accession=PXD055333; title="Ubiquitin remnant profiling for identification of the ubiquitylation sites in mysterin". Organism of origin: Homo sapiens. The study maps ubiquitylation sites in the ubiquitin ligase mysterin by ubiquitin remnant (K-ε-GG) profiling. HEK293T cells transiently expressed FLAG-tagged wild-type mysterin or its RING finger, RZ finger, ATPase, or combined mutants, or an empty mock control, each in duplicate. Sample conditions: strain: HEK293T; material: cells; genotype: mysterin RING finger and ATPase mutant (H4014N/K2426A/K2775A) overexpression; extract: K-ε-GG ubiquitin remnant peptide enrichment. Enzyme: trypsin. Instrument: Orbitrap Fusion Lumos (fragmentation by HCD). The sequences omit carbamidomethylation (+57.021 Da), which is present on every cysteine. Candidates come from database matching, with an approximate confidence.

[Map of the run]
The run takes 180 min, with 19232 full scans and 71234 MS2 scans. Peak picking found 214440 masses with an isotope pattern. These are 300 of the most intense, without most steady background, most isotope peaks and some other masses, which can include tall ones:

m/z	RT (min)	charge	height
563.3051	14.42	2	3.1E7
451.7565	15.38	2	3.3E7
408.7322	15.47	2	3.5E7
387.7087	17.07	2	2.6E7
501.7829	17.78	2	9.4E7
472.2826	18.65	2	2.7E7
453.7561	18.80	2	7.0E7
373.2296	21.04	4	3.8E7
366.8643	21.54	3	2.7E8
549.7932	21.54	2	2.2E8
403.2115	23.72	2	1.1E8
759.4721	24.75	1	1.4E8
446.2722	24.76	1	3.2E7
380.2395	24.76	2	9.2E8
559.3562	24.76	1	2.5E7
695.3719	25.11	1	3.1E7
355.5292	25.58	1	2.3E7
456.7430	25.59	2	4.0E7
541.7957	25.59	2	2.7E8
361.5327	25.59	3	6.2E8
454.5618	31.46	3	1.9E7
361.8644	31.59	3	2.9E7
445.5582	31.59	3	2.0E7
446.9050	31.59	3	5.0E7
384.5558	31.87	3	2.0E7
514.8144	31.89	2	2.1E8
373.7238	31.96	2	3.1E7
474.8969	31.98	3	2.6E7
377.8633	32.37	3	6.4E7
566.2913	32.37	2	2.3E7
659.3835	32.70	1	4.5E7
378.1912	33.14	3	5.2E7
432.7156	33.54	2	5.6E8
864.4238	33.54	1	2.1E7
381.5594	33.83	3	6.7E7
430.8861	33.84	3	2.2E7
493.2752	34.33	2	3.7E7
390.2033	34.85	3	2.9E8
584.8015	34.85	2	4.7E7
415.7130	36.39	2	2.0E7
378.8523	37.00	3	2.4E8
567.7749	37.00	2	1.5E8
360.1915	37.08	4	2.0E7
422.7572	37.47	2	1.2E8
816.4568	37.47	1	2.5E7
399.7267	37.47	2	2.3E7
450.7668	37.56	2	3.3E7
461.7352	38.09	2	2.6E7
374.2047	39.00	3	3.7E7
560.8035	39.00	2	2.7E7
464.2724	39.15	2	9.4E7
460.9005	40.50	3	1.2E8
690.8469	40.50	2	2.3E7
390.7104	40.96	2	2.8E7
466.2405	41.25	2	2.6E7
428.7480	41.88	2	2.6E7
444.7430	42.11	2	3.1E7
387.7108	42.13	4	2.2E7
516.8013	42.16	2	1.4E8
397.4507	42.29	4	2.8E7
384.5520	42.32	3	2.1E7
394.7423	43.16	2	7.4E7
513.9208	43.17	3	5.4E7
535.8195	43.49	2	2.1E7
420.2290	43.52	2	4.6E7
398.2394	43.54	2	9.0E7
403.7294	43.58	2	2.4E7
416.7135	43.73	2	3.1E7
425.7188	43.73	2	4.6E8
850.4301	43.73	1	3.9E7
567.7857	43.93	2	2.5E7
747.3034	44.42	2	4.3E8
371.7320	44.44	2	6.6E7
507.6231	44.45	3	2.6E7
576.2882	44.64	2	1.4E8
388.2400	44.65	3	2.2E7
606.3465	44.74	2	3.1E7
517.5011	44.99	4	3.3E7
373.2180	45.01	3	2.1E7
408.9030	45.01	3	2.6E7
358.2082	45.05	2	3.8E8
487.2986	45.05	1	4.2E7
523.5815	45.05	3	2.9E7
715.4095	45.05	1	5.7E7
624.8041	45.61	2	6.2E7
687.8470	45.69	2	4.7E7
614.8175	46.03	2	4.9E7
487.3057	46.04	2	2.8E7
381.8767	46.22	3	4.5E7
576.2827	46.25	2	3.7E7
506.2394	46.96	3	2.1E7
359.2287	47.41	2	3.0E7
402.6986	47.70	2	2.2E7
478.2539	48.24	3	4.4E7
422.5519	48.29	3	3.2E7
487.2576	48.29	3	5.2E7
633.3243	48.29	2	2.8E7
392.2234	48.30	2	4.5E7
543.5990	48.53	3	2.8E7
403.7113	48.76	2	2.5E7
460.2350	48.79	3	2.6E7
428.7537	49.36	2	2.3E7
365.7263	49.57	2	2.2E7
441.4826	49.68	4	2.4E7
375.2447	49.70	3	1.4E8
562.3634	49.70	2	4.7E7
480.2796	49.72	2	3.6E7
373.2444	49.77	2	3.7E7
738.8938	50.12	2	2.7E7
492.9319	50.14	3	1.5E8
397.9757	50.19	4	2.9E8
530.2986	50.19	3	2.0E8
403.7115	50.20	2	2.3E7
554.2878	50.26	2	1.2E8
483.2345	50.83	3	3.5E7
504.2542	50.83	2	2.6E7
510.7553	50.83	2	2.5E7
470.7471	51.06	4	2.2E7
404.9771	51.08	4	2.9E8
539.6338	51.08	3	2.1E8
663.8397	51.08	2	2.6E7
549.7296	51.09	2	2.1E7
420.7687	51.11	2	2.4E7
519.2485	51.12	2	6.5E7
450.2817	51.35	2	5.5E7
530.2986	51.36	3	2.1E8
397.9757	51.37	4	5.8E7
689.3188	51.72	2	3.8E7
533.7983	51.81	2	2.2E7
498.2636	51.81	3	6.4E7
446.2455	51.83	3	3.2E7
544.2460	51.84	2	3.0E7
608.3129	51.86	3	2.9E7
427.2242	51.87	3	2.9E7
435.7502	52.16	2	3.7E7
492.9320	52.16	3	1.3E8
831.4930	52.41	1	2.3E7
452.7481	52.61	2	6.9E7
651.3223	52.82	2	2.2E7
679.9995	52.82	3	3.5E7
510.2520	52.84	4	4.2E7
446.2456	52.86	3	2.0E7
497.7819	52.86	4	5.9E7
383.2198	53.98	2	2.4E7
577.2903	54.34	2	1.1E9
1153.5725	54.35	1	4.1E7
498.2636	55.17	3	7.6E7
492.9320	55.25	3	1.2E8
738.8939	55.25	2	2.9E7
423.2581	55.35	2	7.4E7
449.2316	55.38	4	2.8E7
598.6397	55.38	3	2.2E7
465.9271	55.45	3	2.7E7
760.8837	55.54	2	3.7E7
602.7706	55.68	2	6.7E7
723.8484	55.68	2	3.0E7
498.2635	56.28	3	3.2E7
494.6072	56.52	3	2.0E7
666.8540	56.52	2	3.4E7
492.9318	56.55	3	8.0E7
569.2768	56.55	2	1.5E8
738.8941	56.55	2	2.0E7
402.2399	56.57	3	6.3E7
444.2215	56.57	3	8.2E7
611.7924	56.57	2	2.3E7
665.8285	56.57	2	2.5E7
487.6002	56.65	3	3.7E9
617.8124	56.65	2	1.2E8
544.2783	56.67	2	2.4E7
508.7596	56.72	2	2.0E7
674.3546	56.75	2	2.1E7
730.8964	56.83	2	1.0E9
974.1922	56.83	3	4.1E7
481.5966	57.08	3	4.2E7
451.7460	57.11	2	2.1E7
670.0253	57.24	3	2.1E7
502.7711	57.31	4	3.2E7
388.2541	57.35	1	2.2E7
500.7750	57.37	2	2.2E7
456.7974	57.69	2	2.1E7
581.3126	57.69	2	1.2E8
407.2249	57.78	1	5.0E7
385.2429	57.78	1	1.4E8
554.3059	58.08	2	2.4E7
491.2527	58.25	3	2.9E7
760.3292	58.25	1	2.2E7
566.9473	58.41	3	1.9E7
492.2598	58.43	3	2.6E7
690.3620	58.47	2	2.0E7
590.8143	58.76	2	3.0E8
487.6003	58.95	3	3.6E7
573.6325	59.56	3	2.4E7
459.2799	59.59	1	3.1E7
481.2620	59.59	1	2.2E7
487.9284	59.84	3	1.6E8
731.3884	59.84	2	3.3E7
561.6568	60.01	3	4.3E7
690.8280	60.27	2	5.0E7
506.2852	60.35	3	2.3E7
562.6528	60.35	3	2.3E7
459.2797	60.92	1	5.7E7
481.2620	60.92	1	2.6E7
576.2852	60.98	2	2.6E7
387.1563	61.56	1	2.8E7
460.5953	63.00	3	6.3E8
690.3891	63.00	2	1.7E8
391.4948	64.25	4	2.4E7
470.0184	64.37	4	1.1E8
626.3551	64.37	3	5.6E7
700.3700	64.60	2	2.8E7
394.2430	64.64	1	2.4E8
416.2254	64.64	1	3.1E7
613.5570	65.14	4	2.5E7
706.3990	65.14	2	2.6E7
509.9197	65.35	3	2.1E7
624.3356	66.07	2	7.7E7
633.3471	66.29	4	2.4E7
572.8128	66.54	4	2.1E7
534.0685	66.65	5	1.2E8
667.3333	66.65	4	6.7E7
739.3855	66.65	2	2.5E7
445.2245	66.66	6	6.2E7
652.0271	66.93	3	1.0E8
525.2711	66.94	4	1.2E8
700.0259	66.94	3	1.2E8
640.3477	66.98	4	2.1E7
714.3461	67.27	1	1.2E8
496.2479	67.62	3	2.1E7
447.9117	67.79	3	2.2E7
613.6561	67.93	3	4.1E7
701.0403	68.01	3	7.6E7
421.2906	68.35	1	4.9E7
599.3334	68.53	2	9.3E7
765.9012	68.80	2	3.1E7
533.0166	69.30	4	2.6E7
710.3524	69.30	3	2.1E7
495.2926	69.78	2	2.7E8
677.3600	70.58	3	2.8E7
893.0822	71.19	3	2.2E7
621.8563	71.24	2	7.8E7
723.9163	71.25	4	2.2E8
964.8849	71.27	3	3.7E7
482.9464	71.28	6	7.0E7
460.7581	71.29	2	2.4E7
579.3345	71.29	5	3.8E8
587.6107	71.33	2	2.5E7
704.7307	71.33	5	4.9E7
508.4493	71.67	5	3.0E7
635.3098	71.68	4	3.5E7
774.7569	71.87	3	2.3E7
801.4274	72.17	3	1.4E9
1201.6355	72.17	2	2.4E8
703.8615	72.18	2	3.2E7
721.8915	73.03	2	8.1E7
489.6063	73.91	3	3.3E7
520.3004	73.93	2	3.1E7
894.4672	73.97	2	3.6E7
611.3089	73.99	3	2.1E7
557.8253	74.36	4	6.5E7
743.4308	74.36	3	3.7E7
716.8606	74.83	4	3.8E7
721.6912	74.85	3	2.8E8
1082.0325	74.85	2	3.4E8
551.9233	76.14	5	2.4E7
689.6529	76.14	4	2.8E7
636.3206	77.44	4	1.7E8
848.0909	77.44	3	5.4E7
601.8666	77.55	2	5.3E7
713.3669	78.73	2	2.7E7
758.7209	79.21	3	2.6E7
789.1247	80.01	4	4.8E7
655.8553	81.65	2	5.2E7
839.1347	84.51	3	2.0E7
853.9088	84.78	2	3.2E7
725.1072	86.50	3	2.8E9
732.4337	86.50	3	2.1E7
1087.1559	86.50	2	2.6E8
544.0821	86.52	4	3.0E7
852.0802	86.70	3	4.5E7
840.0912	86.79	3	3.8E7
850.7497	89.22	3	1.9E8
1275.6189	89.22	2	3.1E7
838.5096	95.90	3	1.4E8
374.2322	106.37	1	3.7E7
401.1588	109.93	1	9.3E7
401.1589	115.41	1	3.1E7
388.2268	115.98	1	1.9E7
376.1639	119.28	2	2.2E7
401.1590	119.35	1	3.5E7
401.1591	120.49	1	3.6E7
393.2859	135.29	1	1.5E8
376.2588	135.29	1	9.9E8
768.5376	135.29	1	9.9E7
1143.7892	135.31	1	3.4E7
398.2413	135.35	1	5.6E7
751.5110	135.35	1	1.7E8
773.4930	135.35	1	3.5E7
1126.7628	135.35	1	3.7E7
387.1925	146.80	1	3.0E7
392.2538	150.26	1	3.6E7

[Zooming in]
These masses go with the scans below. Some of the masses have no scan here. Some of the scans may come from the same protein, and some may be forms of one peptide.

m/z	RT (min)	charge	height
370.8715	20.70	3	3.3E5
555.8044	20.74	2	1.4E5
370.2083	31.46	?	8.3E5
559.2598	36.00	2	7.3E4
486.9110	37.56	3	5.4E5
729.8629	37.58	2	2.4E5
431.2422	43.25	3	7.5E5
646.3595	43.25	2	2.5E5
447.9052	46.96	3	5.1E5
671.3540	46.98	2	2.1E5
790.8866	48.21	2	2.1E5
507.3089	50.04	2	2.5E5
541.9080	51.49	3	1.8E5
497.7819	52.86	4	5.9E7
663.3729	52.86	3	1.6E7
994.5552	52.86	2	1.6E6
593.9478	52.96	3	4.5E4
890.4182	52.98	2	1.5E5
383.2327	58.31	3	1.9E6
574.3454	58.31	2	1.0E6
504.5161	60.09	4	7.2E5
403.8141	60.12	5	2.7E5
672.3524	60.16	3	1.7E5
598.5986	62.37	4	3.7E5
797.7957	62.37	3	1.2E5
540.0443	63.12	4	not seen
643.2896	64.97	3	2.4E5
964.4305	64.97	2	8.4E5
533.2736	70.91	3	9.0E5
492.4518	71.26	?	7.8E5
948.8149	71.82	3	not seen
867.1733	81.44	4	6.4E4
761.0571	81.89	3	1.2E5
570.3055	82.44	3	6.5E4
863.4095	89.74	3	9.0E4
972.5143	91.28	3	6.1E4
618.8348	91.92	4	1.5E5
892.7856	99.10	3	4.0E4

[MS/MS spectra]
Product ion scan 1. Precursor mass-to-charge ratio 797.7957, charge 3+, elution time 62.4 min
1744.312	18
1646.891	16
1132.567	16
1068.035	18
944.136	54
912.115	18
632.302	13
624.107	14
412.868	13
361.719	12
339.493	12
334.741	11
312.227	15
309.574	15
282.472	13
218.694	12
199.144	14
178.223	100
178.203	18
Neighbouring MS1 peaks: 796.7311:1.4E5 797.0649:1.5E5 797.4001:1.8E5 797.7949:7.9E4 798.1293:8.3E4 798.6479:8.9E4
Candidates:
1. VVIIGAGK[GG]PAAVVLQTKGSPESR (prob. 30%)
2. VVIIGAGKPAAVVLQTK[GG]GSPESR (prob. 30%)
The fragments leave the site open.
Source protein: Neutral alpha-glucosidase AB (GANAB, Q14697), if the peptide is right
Peak labels, assuming the first:
- 199.144: b(2)
- 312.227: b(3)
- 632.302: y(6)

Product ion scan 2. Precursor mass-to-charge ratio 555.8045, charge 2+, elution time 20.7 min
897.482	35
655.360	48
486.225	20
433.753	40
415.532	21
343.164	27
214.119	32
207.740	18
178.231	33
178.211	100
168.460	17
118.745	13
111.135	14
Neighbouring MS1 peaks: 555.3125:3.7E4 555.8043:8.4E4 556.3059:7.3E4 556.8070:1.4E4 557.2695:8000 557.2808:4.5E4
Candidates:
1. VNELTK[GG]HR (prob. 90%)
Source protein: Rabankyrin-5 (ANKFY1, Q9P2R3)
Peak labels:
- 214.119: b(2)
- 343.164: b(3)
- 655.360: y(4)
- 897.482: y(6)

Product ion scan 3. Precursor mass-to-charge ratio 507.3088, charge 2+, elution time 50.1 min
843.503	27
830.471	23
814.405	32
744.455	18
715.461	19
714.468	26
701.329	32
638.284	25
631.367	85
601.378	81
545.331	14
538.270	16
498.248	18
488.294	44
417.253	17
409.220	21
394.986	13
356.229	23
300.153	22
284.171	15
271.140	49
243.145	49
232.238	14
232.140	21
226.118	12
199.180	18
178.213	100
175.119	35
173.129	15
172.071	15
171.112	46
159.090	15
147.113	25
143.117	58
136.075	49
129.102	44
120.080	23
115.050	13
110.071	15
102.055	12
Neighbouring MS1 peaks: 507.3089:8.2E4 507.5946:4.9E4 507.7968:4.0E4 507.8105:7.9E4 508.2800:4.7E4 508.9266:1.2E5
Candidates:
1. GLEILAK[GG]R (prob. 99%)
Source protein: NEDD8 ultimate buster 1 (NUB1, Q9Y5A7)
Peak labels:
- 102.055: imm E
- 143.117: a(2)
- 171.112: b(2)
- 175.119: y(1)
- 300.153: b(3)
- 417.253: y(2)
- 488.294: y(3)
- 601.378: y(4)
- 714.468: y(5)
- 843.503: y(6)

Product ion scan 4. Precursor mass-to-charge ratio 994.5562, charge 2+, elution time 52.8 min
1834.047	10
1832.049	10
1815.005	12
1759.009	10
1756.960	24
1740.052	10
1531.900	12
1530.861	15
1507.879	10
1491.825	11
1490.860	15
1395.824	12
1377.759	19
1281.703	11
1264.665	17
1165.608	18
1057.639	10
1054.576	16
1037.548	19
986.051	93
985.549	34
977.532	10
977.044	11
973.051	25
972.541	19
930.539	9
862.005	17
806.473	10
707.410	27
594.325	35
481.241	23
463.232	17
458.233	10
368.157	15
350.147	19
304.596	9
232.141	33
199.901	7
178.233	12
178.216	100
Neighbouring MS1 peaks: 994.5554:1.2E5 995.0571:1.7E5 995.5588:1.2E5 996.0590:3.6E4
Candidates:
1. [Acetyl]-SHTILLVQPTK[GG]RPEGR (prob. 99%)
Source protein: Enhancer of rudimentary homolog (ERH, P84090)
Peak labels:
- 232.141: y(2)
- 350.147: b(3)-H2O
- 368.157: b(3)
- 458.233: y(4)
- 463.232: b(4)-H2O
- 481.241: b(4)
- 594.325: b(5)
- 707.410: b(6)
- 806.473: b(7)
- 985.549: p-H2O²⁺
- 986.051: p-NH3²⁺
- 1037.548: y(8)-NH3
- 1054.576: y(8)
- 1165.608: y(9)-NH3
- 1281.703: y(10)
- 1377.759: y(11)-NH3
- 1507.879: y(12)
- 1756.960: b(14)

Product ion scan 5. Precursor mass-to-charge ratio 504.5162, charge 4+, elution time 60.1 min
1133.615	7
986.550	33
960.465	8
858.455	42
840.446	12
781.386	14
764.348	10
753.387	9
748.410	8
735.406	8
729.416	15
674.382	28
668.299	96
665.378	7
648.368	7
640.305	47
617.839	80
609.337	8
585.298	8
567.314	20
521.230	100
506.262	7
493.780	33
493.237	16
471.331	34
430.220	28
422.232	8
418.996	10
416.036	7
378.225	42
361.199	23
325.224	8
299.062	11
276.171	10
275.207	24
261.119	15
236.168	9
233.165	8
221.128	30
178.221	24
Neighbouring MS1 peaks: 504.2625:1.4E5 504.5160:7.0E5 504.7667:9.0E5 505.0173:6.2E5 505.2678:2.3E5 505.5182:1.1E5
Candidates:
1. RGFCFITFKEEEPVKK (prob. 99%)
Source protein: Heterogeneous nuclear ribonucleoprotein D0 (HNRNPD, Q14103)
Peak labels:
- 236.168: y(4)²⁺
- 261.119: b(4)²⁺
- 275.207: y(2)
- 276.171: internal FK
- 325.224: internal PVK
- 361.199: b(3)
- 471.331: y(4)
- 493.237: a(4)
- 493.780: y(8)²⁺
- 506.262: internal TFKE
- 521.230: b(4)
- 567.314: y(9)²⁺
- 617.839: y(10)²⁺
- 640.305: a(5)
- 665.378: y(11)-H2O²⁺
- 668.299: b(5)
- 674.382: y(11)²⁺
- 729.416: y(6)
- 753.387: a(6)
- 781.386: b(6)
- 840.446: y(7)-H2O
- 858.455: y(7)
- 986.550: y(8)
- 1133.615: y(9)

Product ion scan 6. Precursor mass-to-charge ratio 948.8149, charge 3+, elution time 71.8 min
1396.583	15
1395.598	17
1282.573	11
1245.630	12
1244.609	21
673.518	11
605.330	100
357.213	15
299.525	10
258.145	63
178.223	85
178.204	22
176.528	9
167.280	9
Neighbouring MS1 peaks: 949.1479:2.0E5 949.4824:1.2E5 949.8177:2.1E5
Candidates:
1. SGLVPQQIK[GG]VATLNSEEESDPPTYK (prob. 60%)
Source protein: Vigilin (HDLBP, Q00341), if the peptide is right
Peak labels:
- 258.145: b(3)
- 357.213: b(4)
- 605.330: y(5)
- 1244.609: y(21)²⁺
- 1395.598: y(12)

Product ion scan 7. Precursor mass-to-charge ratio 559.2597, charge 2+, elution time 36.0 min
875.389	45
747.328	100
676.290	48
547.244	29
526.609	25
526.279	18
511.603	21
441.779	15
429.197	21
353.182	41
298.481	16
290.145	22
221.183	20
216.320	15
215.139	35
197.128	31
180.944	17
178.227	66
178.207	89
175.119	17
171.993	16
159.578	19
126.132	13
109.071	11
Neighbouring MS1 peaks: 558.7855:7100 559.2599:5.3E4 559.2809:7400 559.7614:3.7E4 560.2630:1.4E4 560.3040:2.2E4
Candidates:
1. ELQAEQEDR (prob. 99%)
Source protein: Vigilin (HDLBP, Q00341)
Peak labels:
- 175.119: y(1)
- 215.139: a(2)
- 290.145: y(2)
- 353.182: b(3)-H2O
- 429.197: y(7)-H2O²⁺
- 547.244: y(4)
- 676.290: y(5)
- 747.328: y(6)
- 875.389: y(7)

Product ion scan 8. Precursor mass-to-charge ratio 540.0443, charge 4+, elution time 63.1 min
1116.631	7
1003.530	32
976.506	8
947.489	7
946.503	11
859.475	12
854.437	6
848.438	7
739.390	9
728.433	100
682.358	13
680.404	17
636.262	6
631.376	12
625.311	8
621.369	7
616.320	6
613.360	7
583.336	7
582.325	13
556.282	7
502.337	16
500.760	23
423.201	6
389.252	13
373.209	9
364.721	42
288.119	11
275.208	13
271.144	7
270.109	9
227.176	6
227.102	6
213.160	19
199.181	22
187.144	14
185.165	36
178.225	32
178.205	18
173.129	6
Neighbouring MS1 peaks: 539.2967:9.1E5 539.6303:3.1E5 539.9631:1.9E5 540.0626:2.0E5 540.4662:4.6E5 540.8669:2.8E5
Candidates:
1. SK[GG]LEESQPTHLIPPLPEK (prob. 60%)
Source protein: Sorting nexin-30 (SNX30, Q5VWJ9), if the peptide is right
Peak labels:
- 373.209: y(3)
- 621.369: y(11)²⁺
- 680.404: y(6)
- 739.390: b(12)²⁺

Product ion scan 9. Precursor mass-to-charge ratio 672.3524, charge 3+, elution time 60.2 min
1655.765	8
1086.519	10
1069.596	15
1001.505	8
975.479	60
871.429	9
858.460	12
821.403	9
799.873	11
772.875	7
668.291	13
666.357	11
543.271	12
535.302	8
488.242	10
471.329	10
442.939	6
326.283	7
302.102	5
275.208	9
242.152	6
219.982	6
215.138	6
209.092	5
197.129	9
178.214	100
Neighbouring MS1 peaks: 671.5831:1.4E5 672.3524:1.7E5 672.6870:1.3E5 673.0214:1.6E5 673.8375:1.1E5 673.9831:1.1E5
Same neutral mass as scan 5, at another charge and at about the same time. Recurring here: that scan's b(5), y(2), y(4) and y(7).
Candidates:
1. RGFCFITFKEEEPVKK (prob. 90%)
Source protein: Heterogeneous nuclear ribonucleoprotein D0 (HNRNPD, Q14103)
Peak labels:
- 275.208: y(2)
- 471.329: y(4)
- 666.357: p-H2O³⁺
- 668.291: b(5)
- 772.875: b(12)²⁺
- 821.403: b(13)²⁺
- 858.460: y(7)

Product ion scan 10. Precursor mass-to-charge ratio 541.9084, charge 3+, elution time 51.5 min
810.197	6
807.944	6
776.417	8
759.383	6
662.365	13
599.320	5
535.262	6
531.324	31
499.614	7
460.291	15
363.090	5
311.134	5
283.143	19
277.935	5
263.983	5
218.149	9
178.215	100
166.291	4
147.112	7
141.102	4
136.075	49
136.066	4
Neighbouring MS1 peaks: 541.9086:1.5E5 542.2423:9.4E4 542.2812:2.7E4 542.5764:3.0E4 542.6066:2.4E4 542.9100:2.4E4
Candidates:
1. YFDSGDYNMAK[GG]AK (prob. 99%)
Source protein: Alpha-endosulfine (ENSA, O43768) (or a close relative)
Peak labels:
- 136.075: imm Y
- 147.112: y(1)
- 218.149: y(2)
- 283.143: a(2)
- 311.134: b(2)
- 460.291: y(3)
- 531.324: y(4)
- 662.365: y(5)
- 759.383: y(6)-NH3
- 776.417: y(6)

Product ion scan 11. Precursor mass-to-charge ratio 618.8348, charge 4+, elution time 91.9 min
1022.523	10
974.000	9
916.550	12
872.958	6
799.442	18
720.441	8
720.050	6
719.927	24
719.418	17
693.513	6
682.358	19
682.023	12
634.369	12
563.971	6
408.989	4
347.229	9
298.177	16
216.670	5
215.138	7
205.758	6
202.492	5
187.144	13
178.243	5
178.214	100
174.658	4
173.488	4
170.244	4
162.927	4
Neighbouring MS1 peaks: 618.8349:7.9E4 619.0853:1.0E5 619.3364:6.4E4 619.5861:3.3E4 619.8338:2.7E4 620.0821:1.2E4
Candidates:
1. LTTLPSDFCGLTHLVK[GG]LDLSK (prob. 90%)
Source protein: Leucine-rich repeat-containing protein 59 (LRRC59, Q96AG4)
Peak labels:
- 187.144: a(2)
- 215.138: b(2)
- 298.177: b(3)-H2O
- 347.229: y(3)
- 634.369: y(10)²⁺
- 682.023: y(17)³⁺
- 682.358: y(17)³⁺ M+1
- 719.418: y(12)²⁺
- 719.927: y(12)²⁺ M+1
- 799.442: y(13)²⁺
- 872.958: y(14)²⁺
- 916.550: y(7)
- 974.000: y(16)²⁺
- 1022.523: y(17)²⁺

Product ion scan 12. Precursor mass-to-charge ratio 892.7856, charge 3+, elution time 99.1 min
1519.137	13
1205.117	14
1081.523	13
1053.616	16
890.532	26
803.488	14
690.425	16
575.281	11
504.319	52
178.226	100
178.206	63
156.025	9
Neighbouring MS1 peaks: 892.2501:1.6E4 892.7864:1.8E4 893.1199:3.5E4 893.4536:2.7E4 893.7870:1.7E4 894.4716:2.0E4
Candidates:
1. YMQK[GG]MVADLVENSYSISVPIFK (prob. 60%)
Source protein: Vigilin (HDLBP, Q00341), if the peptide is right
Peak labels:
- 504.319: y(4)
- 690.425: y(6)
- 803.488: y(7)
- 890.532: y(8)
- 1053.616: y(9)

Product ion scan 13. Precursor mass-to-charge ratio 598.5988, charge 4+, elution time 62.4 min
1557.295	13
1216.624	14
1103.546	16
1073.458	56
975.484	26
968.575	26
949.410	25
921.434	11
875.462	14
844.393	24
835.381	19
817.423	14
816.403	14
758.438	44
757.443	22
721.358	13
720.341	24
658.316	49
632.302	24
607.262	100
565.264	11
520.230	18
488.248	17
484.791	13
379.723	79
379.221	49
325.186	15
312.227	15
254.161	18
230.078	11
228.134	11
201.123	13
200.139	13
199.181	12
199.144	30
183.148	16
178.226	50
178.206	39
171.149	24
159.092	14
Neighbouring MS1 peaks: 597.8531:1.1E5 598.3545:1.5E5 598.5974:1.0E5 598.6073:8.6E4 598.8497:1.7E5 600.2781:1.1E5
Candidates:
1. VVIIGAGKPAAVVLQTK[GG]GSPESR (prob. 90%)
Source protein: Neutral alpha-glucosidase AB (GANAB, Q14697)
Peak labels:
- 171.149: a(2)
- 199.144: b(2)
- 312.227: b(3)
- 488.248: y(4)
- 632.302: y(6)
- 975.484: y(8)
- 1103.546: y(9)
- 1216.624: y(10)

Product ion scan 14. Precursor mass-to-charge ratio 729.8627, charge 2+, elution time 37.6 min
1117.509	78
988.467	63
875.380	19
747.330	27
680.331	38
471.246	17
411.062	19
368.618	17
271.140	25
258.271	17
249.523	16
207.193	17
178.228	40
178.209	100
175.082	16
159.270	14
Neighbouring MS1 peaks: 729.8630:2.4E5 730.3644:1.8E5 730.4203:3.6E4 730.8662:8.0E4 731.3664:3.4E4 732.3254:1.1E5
Candidates:
1. VK[GG]ELQAEQEDR (prob. 99%)
Source protein: Vigilin (HDLBP, Q00341)
Peak labels:
- 680.331: y(10)²⁺
- 747.330: y(6)
- 875.380: y(7)
- 988.467: y(8)
- 1117.509: y(9)

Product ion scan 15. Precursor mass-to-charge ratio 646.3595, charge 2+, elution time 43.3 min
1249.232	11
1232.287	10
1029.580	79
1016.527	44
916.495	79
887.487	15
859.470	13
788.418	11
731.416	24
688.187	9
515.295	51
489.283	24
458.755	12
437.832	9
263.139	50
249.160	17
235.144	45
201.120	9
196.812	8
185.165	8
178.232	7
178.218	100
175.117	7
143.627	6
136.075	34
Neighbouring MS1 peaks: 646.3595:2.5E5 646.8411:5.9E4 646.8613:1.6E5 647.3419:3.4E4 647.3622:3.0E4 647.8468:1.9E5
Candidates:
1. YVIGQK[GG]GSGIR (prob. 99%)
Source protein: Vigilin (HDLBP, Q00341)
Peak labels:
- 136.075: imm Y
- 175.117: y(1)
- 235.144: a(2)
- 263.139: b(2)
- 458.755: y(8)²⁺
- 489.283: y(5)
- 515.295: y(9)²⁺
- 731.416: y(6)
- 859.470: y(7)
- 916.495: y(8)
- 1029.580: y(9)

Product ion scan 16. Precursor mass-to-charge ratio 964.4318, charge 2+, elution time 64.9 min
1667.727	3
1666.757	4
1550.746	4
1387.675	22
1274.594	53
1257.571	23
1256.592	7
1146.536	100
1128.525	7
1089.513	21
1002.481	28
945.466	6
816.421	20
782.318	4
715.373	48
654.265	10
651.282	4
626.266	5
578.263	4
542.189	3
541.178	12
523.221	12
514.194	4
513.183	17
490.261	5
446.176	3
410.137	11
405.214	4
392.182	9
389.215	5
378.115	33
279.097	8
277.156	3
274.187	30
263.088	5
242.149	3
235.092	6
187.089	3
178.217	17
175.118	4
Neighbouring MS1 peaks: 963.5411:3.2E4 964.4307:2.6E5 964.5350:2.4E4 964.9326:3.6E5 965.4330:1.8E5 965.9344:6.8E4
Candidates:
1. MMDYLQGSGETPQTDVR (prob. 99%)
Source protein: Neutral alpha-glucosidase AB (GANAB, Q14697)
Peak labels:
- 175.118: y(1)
- 235.092: a(2)
- 242.149: internal LQ
- 263.088: b(2)
- 274.187: y(2)
- 277.156: internal YL
- 279.097: internal DY
- 378.115: b(3)
- 389.215: y(3)
- 392.182: internal DYL
- 405.214: internal YLQ
- 410.137: internal MDY
- 490.261: y(4)
- 513.183: a(4)
- 523.221: internal MDYL
- 541.178: b(4)
- 626.266: a(5)
- 654.265: b(5)
- 715.373: y(6)
- 782.318: b(6)
- 816.421: y(7)
- 945.466: y(8)
- 1002.481: y(9)
- 1089.513: y(10)
- 1128.525: y(11)-H2O
- 1146.536: y(11)
- 1256.592: y(12)-H2O
- 1257.571: y(12)-NH3
- 1274.594: y(12)
- 1387.675: y(13)
- 1550.746: y(14)

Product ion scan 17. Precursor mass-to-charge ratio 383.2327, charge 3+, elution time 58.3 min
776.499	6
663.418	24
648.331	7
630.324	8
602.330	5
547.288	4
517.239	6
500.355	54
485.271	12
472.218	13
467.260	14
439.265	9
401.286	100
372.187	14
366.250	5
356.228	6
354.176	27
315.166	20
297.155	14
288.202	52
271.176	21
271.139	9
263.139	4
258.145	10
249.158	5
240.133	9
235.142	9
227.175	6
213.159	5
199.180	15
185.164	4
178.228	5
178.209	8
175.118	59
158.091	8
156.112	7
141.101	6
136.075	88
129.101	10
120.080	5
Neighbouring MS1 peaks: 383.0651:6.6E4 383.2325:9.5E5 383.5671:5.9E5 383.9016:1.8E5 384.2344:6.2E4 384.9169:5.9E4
Candidates:
1. EK[GG]IYVLLR (prob. 99%)
Source protein: Enhancer of rudimentary homolog (ERH, P84090)
Peak labels:
- 136.075: imm Y
- 158.091: y(1)-NH3
- 175.118: y(1)
- 185.164: internal VL-CO
- 199.180: internal LL-CO
- 213.159: internal VL
- 227.175: internal LL
- 235.142: internal YV-CO
- 263.139: internal YV
- 271.176: y(2)-NH3
- 288.202: y(2)
- 354.176: b(2)-H2O
- 356.228: internal K[GG]I
- 372.187: b(2)
- 401.286: y(3)
- 467.260: b(3)-H2O
- 485.271: b(3)
- 500.355: y(4)
- 630.324: b(4)-H2O
- 648.331: b(4)
- 663.418: y(5)
- 776.499: y(6)

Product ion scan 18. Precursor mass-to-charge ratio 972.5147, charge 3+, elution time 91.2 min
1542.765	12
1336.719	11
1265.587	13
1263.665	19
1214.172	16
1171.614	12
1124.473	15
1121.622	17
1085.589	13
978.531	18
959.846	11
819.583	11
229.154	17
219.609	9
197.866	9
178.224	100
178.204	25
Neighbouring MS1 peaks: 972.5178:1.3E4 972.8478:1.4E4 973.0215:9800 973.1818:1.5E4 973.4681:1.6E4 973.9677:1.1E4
Candidates:
1. N[Deamidated]GAFVNAATLGAQETPLHLVALYSSK[GG]K (prob. 50%)
2. NGAFVN[Deamidated]AATLGAQETPLHLVALYSSK[GG]K (prob. 5%)
Source protein: Rabankyrin-5 (ANKFY1, Q9P2R3), if the peptide is right
Peak labels, assuming the first:
- 978.531: y(17)²⁺
- 1085.589: y(19)²⁺
- 1336.719: y(24)²⁺

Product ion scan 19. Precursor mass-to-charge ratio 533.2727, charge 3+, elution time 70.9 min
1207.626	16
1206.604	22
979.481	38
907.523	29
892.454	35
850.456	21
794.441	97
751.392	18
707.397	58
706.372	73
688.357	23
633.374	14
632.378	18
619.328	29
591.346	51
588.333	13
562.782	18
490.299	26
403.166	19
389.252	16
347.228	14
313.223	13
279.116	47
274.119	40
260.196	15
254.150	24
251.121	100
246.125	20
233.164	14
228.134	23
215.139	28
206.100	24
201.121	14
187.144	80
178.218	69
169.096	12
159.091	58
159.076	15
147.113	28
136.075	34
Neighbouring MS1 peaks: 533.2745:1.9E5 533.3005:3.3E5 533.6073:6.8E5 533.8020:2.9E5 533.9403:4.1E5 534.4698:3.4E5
Candidates:
1. MFIGGLSWDTTK[GG]K (prob. 98%)
Source protein: Heterogeneous nuclear ribonucleoprotein D0 (HNRNPD, Q14103)
Peak labels:
- 147.113: y(1)
- 159.091: imm W
- 201.121: internal LS
- 228.134: internal IGG
- 246.125: internal SW-CO
- 251.121: a(2)
- 274.119: internal SW
- 279.116: b(2)
- 389.252: y(2)
- 490.299: y(3)
- 591.346: y(4)
- 619.328: b(6)
- 688.357: b(7)-H2O
- 979.481: y(7)
- 1206.604: y(10)

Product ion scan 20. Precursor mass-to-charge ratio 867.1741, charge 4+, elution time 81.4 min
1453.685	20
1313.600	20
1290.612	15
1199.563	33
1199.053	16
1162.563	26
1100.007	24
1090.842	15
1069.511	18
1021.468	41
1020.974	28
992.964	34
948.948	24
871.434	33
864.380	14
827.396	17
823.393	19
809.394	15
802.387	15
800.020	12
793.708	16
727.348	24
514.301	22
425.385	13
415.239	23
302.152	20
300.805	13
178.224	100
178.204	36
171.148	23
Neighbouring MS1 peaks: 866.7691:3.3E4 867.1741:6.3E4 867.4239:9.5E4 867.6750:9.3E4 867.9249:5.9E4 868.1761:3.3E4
Candidates:
1. VVPGFIVQGGDPTGTGSGGESIYGAPFKDEFHSR (prob. 90%)
Source protein: Spliceosome-associated protein CWC27 homolog (CWC27, Q6UX04)
Peak labels:
- 171.148: a(2)
- 302.152: internal PGF
- 514.301: internal PGFIV
- 727.348: y(12)²⁺
- 827.396: y(14)²⁺
- 948.948: y(17)²⁺
- 1020.974: y(19)²⁺
- 1021.468: y(19)²⁺ M+1
- 1100.007: y(21)²⁺
- 1162.563: y(9)
- 1199.053: y(23)²⁺
- 1199.563: y(23)²⁺ M+1
- 1290.612: y(11)
- 1313.600: y(26)²⁺
- 1453.685: y(12)

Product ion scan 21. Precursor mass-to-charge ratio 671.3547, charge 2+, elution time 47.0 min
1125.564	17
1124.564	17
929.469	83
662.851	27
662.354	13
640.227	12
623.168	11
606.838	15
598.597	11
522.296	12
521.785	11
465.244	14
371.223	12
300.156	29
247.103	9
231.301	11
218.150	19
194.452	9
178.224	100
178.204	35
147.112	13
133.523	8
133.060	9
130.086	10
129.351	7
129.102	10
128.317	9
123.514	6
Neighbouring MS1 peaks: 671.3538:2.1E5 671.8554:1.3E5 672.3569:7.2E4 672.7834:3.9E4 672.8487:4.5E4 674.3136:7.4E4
Candidates:
1. EGILPERAEEAK (prob. 90%)
Source protein: Alpha-endosulfine (ENSA, O43768)
Peak labels:
- 129.102: y(1)-H2O
- 130.086: y(1)-NH3
- 147.112: y(1)
- 218.150: y(2)
- 300.156: b(3)
- 465.244: y(8)²⁺
- 521.785: y(9)²⁺
- 606.838: y(11)²⁺
- 662.354: p-H2O²⁺
- 662.851: p-NH3²⁺
- 929.469: y(8)
- 1124.564: b(10)
- 1125.564: b(10) M+1

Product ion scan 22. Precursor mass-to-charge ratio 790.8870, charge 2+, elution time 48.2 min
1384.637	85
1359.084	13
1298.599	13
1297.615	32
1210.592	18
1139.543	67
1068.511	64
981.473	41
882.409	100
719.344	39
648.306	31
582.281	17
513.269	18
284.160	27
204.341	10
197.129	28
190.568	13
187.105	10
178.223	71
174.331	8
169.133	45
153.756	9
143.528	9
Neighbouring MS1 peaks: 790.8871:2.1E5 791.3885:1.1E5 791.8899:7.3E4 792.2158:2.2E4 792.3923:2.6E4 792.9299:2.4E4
Candidates: no reliable match

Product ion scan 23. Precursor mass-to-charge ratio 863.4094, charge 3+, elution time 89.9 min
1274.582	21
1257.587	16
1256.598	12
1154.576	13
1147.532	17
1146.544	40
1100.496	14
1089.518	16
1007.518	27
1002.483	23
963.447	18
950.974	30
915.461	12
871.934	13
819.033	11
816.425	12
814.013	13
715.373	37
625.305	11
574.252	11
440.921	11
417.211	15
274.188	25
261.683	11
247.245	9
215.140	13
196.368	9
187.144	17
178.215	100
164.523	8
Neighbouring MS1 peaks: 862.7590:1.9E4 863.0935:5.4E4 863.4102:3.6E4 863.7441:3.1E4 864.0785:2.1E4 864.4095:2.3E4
Compared with scan 16, the neutral mass is about 660.36 Da heavier. The peaks in common include scan 16's y(2), y(6), y(7), y(9), y(10), y(11) and y(12).
Candidates:
1. TLFGK[GG]MMDYLQGSGETPQTDVR (prob. 90%)
Source protein: Neutral alpha-glucosidase AB (GANAB, Q14697)
Peak labels:
- 187.144: a(2)
- 215.140: b(2)
- 274.188: y(2)
- 715.373: y(6)
- 816.425: y(7)
- 1002.483: y(9)
- 1089.518: y(10)
- 1100.496: b(19)²⁺
- 1146.544: y(11)
- 1256.598: y(12)-H2O
- 1257.587: y(12)-NH3
- 1274.582: y(12)

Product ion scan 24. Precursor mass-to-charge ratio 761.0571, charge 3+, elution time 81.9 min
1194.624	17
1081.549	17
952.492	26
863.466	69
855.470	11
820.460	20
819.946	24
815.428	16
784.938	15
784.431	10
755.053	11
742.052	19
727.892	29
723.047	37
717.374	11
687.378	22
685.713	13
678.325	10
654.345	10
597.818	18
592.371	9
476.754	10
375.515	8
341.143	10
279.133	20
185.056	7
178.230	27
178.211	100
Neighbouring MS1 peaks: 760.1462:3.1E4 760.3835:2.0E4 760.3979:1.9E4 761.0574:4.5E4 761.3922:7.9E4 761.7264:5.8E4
Candidates:
1. [Gln->pyro-Glu]-QDSK[GG]SALFLLEHQADINVR (prob. 99%)
Source protein: Rabankyrin-5 (ANKFY1, Q9P2R3)
Peak labels:
- 476.754: y(8)²⁺
- 597.818: y(10)²⁺
- 654.345: y(11)²⁺
- 687.378: y(6)
- 727.892: y(12)²⁺
- 755.053: p-H2O³⁺
- 784.431: y(13)²⁺
- 784.938: y(13)²⁺ M+1
- 815.428: y(7)
- 819.946: y(14)²⁺
- 863.466: y(15)²⁺
- 952.492: y(8)
- 1081.549: y(9)
- 1194.624: y(10)

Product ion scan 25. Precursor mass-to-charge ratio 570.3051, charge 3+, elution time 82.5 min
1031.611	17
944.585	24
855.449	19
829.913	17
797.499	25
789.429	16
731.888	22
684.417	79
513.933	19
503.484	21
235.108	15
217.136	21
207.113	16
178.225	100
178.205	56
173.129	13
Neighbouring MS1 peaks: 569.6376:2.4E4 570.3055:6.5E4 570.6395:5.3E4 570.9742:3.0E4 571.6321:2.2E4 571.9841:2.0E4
Candidates:
1. ESNTVFSFLGLK[GG]PR (prob. 90%)
Source protein: SH3 domain-binding glutamic acid-rich-like protein 2 (SH3BGRL2, Q9UJC5)
Peak labels:
- 684.417: y(5)
- 797.499: y(6)
- 944.585: y(7)
- 1031.611: y(8)

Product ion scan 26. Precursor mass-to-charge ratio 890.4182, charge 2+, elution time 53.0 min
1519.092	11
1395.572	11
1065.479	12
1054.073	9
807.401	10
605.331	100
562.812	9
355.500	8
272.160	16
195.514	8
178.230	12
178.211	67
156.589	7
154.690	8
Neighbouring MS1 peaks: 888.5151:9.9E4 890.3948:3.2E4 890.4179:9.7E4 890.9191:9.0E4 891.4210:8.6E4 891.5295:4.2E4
Candidates:
1. VATLNSEEESDPPTYK (prob. 90%)
Source protein: Vigilin (HDLBP, Q00341)
Peak labels:
- 272.160: b(3)
- 605.331: y(5)
- 807.401: y(7)
- 1065.479: y(9)
- 1395.572: y(12)

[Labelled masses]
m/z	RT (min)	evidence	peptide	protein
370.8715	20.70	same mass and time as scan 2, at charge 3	VNELTK[GG]HR	ANKFY1
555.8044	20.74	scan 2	VNELTK[GG]HR	ANKFY1
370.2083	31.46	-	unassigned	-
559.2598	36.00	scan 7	ELQAEQEDR	HDLBP
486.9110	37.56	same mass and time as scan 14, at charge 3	VK[GG]ELQAEQEDR	HDLBP
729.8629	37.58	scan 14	VK[GG]ELQAEQEDR	HDLBP
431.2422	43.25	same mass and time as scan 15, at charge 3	YVIGQK[GG]GSGIR	HDLBP
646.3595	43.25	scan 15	YVIGQK[GG]GSGIR	HDLBP
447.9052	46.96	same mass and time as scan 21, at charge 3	EGILPERAEEAK	ENSA
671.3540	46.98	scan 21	EGILPERAEEAK	ENSA
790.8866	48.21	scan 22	unassigned	-
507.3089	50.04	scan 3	GLEILAK[GG]R	NUB1
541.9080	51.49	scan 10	YFDSGDYNMAK[GG]AK	ENSA (or a close relative)
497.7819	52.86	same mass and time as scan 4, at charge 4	[Acetyl]-SHTILLVQPTK[GG]RPEGR	ERH
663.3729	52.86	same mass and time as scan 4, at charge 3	[Acetyl]-SHTILLVQPTK[GG]RPEGR	ERH
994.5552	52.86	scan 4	[Acetyl]-SHTILLVQPTK[GG]RPEGR	ERH
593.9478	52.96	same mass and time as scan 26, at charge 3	VATLNSEEESDPPTYK	HDLBP
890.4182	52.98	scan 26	VATLNSEEESDPPTYK	HDLBP
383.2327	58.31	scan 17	EK[GG]IYVLLR	ERH
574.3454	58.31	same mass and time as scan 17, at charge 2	EK[GG]IYVLLR	ERH
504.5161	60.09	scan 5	RGFCFITFKEEEPVKK	HNRNPD
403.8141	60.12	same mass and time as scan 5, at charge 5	RGFCFITFKEEEPVKK	HNRNPD
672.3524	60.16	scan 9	RGFCFITFKEEEPVKK	HNRNPD
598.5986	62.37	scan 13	VVIIGAGKPAAVVLQTK[GG]GSPESR	GANAB
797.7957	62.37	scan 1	VVIIGAGK[GG]PAAVVLQTKGSPESR (only a guess)	GANAB, if the peptide is right
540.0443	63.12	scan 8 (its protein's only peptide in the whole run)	SK[GG]LEESQPTHLIPPLPEK (uncertain)	SNX30, if the peptide is right (rests on one peptide)
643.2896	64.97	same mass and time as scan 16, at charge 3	MMDYLQGSGETPQTDVR	GANAB
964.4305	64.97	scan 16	MMDYLQGSGETPQTDVR	GANAB
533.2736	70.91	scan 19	MFIGGLSWDTTK[GG]K	HNRNPD
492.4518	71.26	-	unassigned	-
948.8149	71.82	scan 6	SGLVPQQIK[GG]VATLNSEEESDPPTYK (uncertain)	HDLBP, if the peptide is right
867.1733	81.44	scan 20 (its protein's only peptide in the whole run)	VVPGFIVQGGDPTGTGSGGESIYGAPFKDEFHSR	CWC27 (rests on one peptide)
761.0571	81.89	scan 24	[Gln->pyro-Glu]-QDSK[GG]SALFLLEHQADINVR	ANKFY1
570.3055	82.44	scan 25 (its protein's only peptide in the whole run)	ESNTVFSFLGLK[GG]PR	SH3BGRL2 (rests on one peptide)
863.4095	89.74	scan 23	TLFGK[GG]MMDYLQGSGETPQTDVR	GANAB
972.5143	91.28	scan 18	N[Deamidated]GAFVNAATLGAQETPLHLVALYSSK[GG]K (only a guess)	ANKFY1, if the peptide is right
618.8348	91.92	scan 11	LTTLPSDFCGLTHLVK[GG]LDLSK	LRRC59
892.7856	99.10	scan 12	YMQK[GG]MVADLVENSYSISVPIFK (uncertain)	HDLBP, if the peptide is right

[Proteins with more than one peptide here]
- Scans 2 and 24: 2 peptides of Rabankyrin-5 (ANKFY1, Q9P2R3). These scans cover residues 633-651 and 932-939 of its 1169 residues. Scan 18 may belong here too.
- Scans 4 and 17: 2 peptides of Enhancer of rudimentary homolog (ERH, P84090). These scans cover residues 2-17 and 89-96 of its 104 residues.
- Scans 5, 9 and 19: 2 peptides of Heterogeneous nuclear ribonucleoprotein D0 (HNRNPD, Q14103). These scans cover residues 99-111 and 223-238 of its 355 residues.
- Scans 7, 14, 15 and 26: 4 peptides of Vigilin (HDLBP, Q00341). These scans cover residues 26-41, 986-996 and 1038-1048 of its 1268 residues. Scans 6 and 12 may belong here too.
- Scans 10 and 21: 2 peptides of Alpha-endosulfine (ENSA, O43768). These scans cover residues 25-36 and 64-76 of its 121 residues. 1 of the peptides could also come from a close relative.
- Scans 13, 16 and 23: 3 peptides of Neutral alpha-glucosidase AB (GANAB, Q14697). These scans cover residues 333-354 and 892-914 of its 944 residues. Scan 1 may belong here too.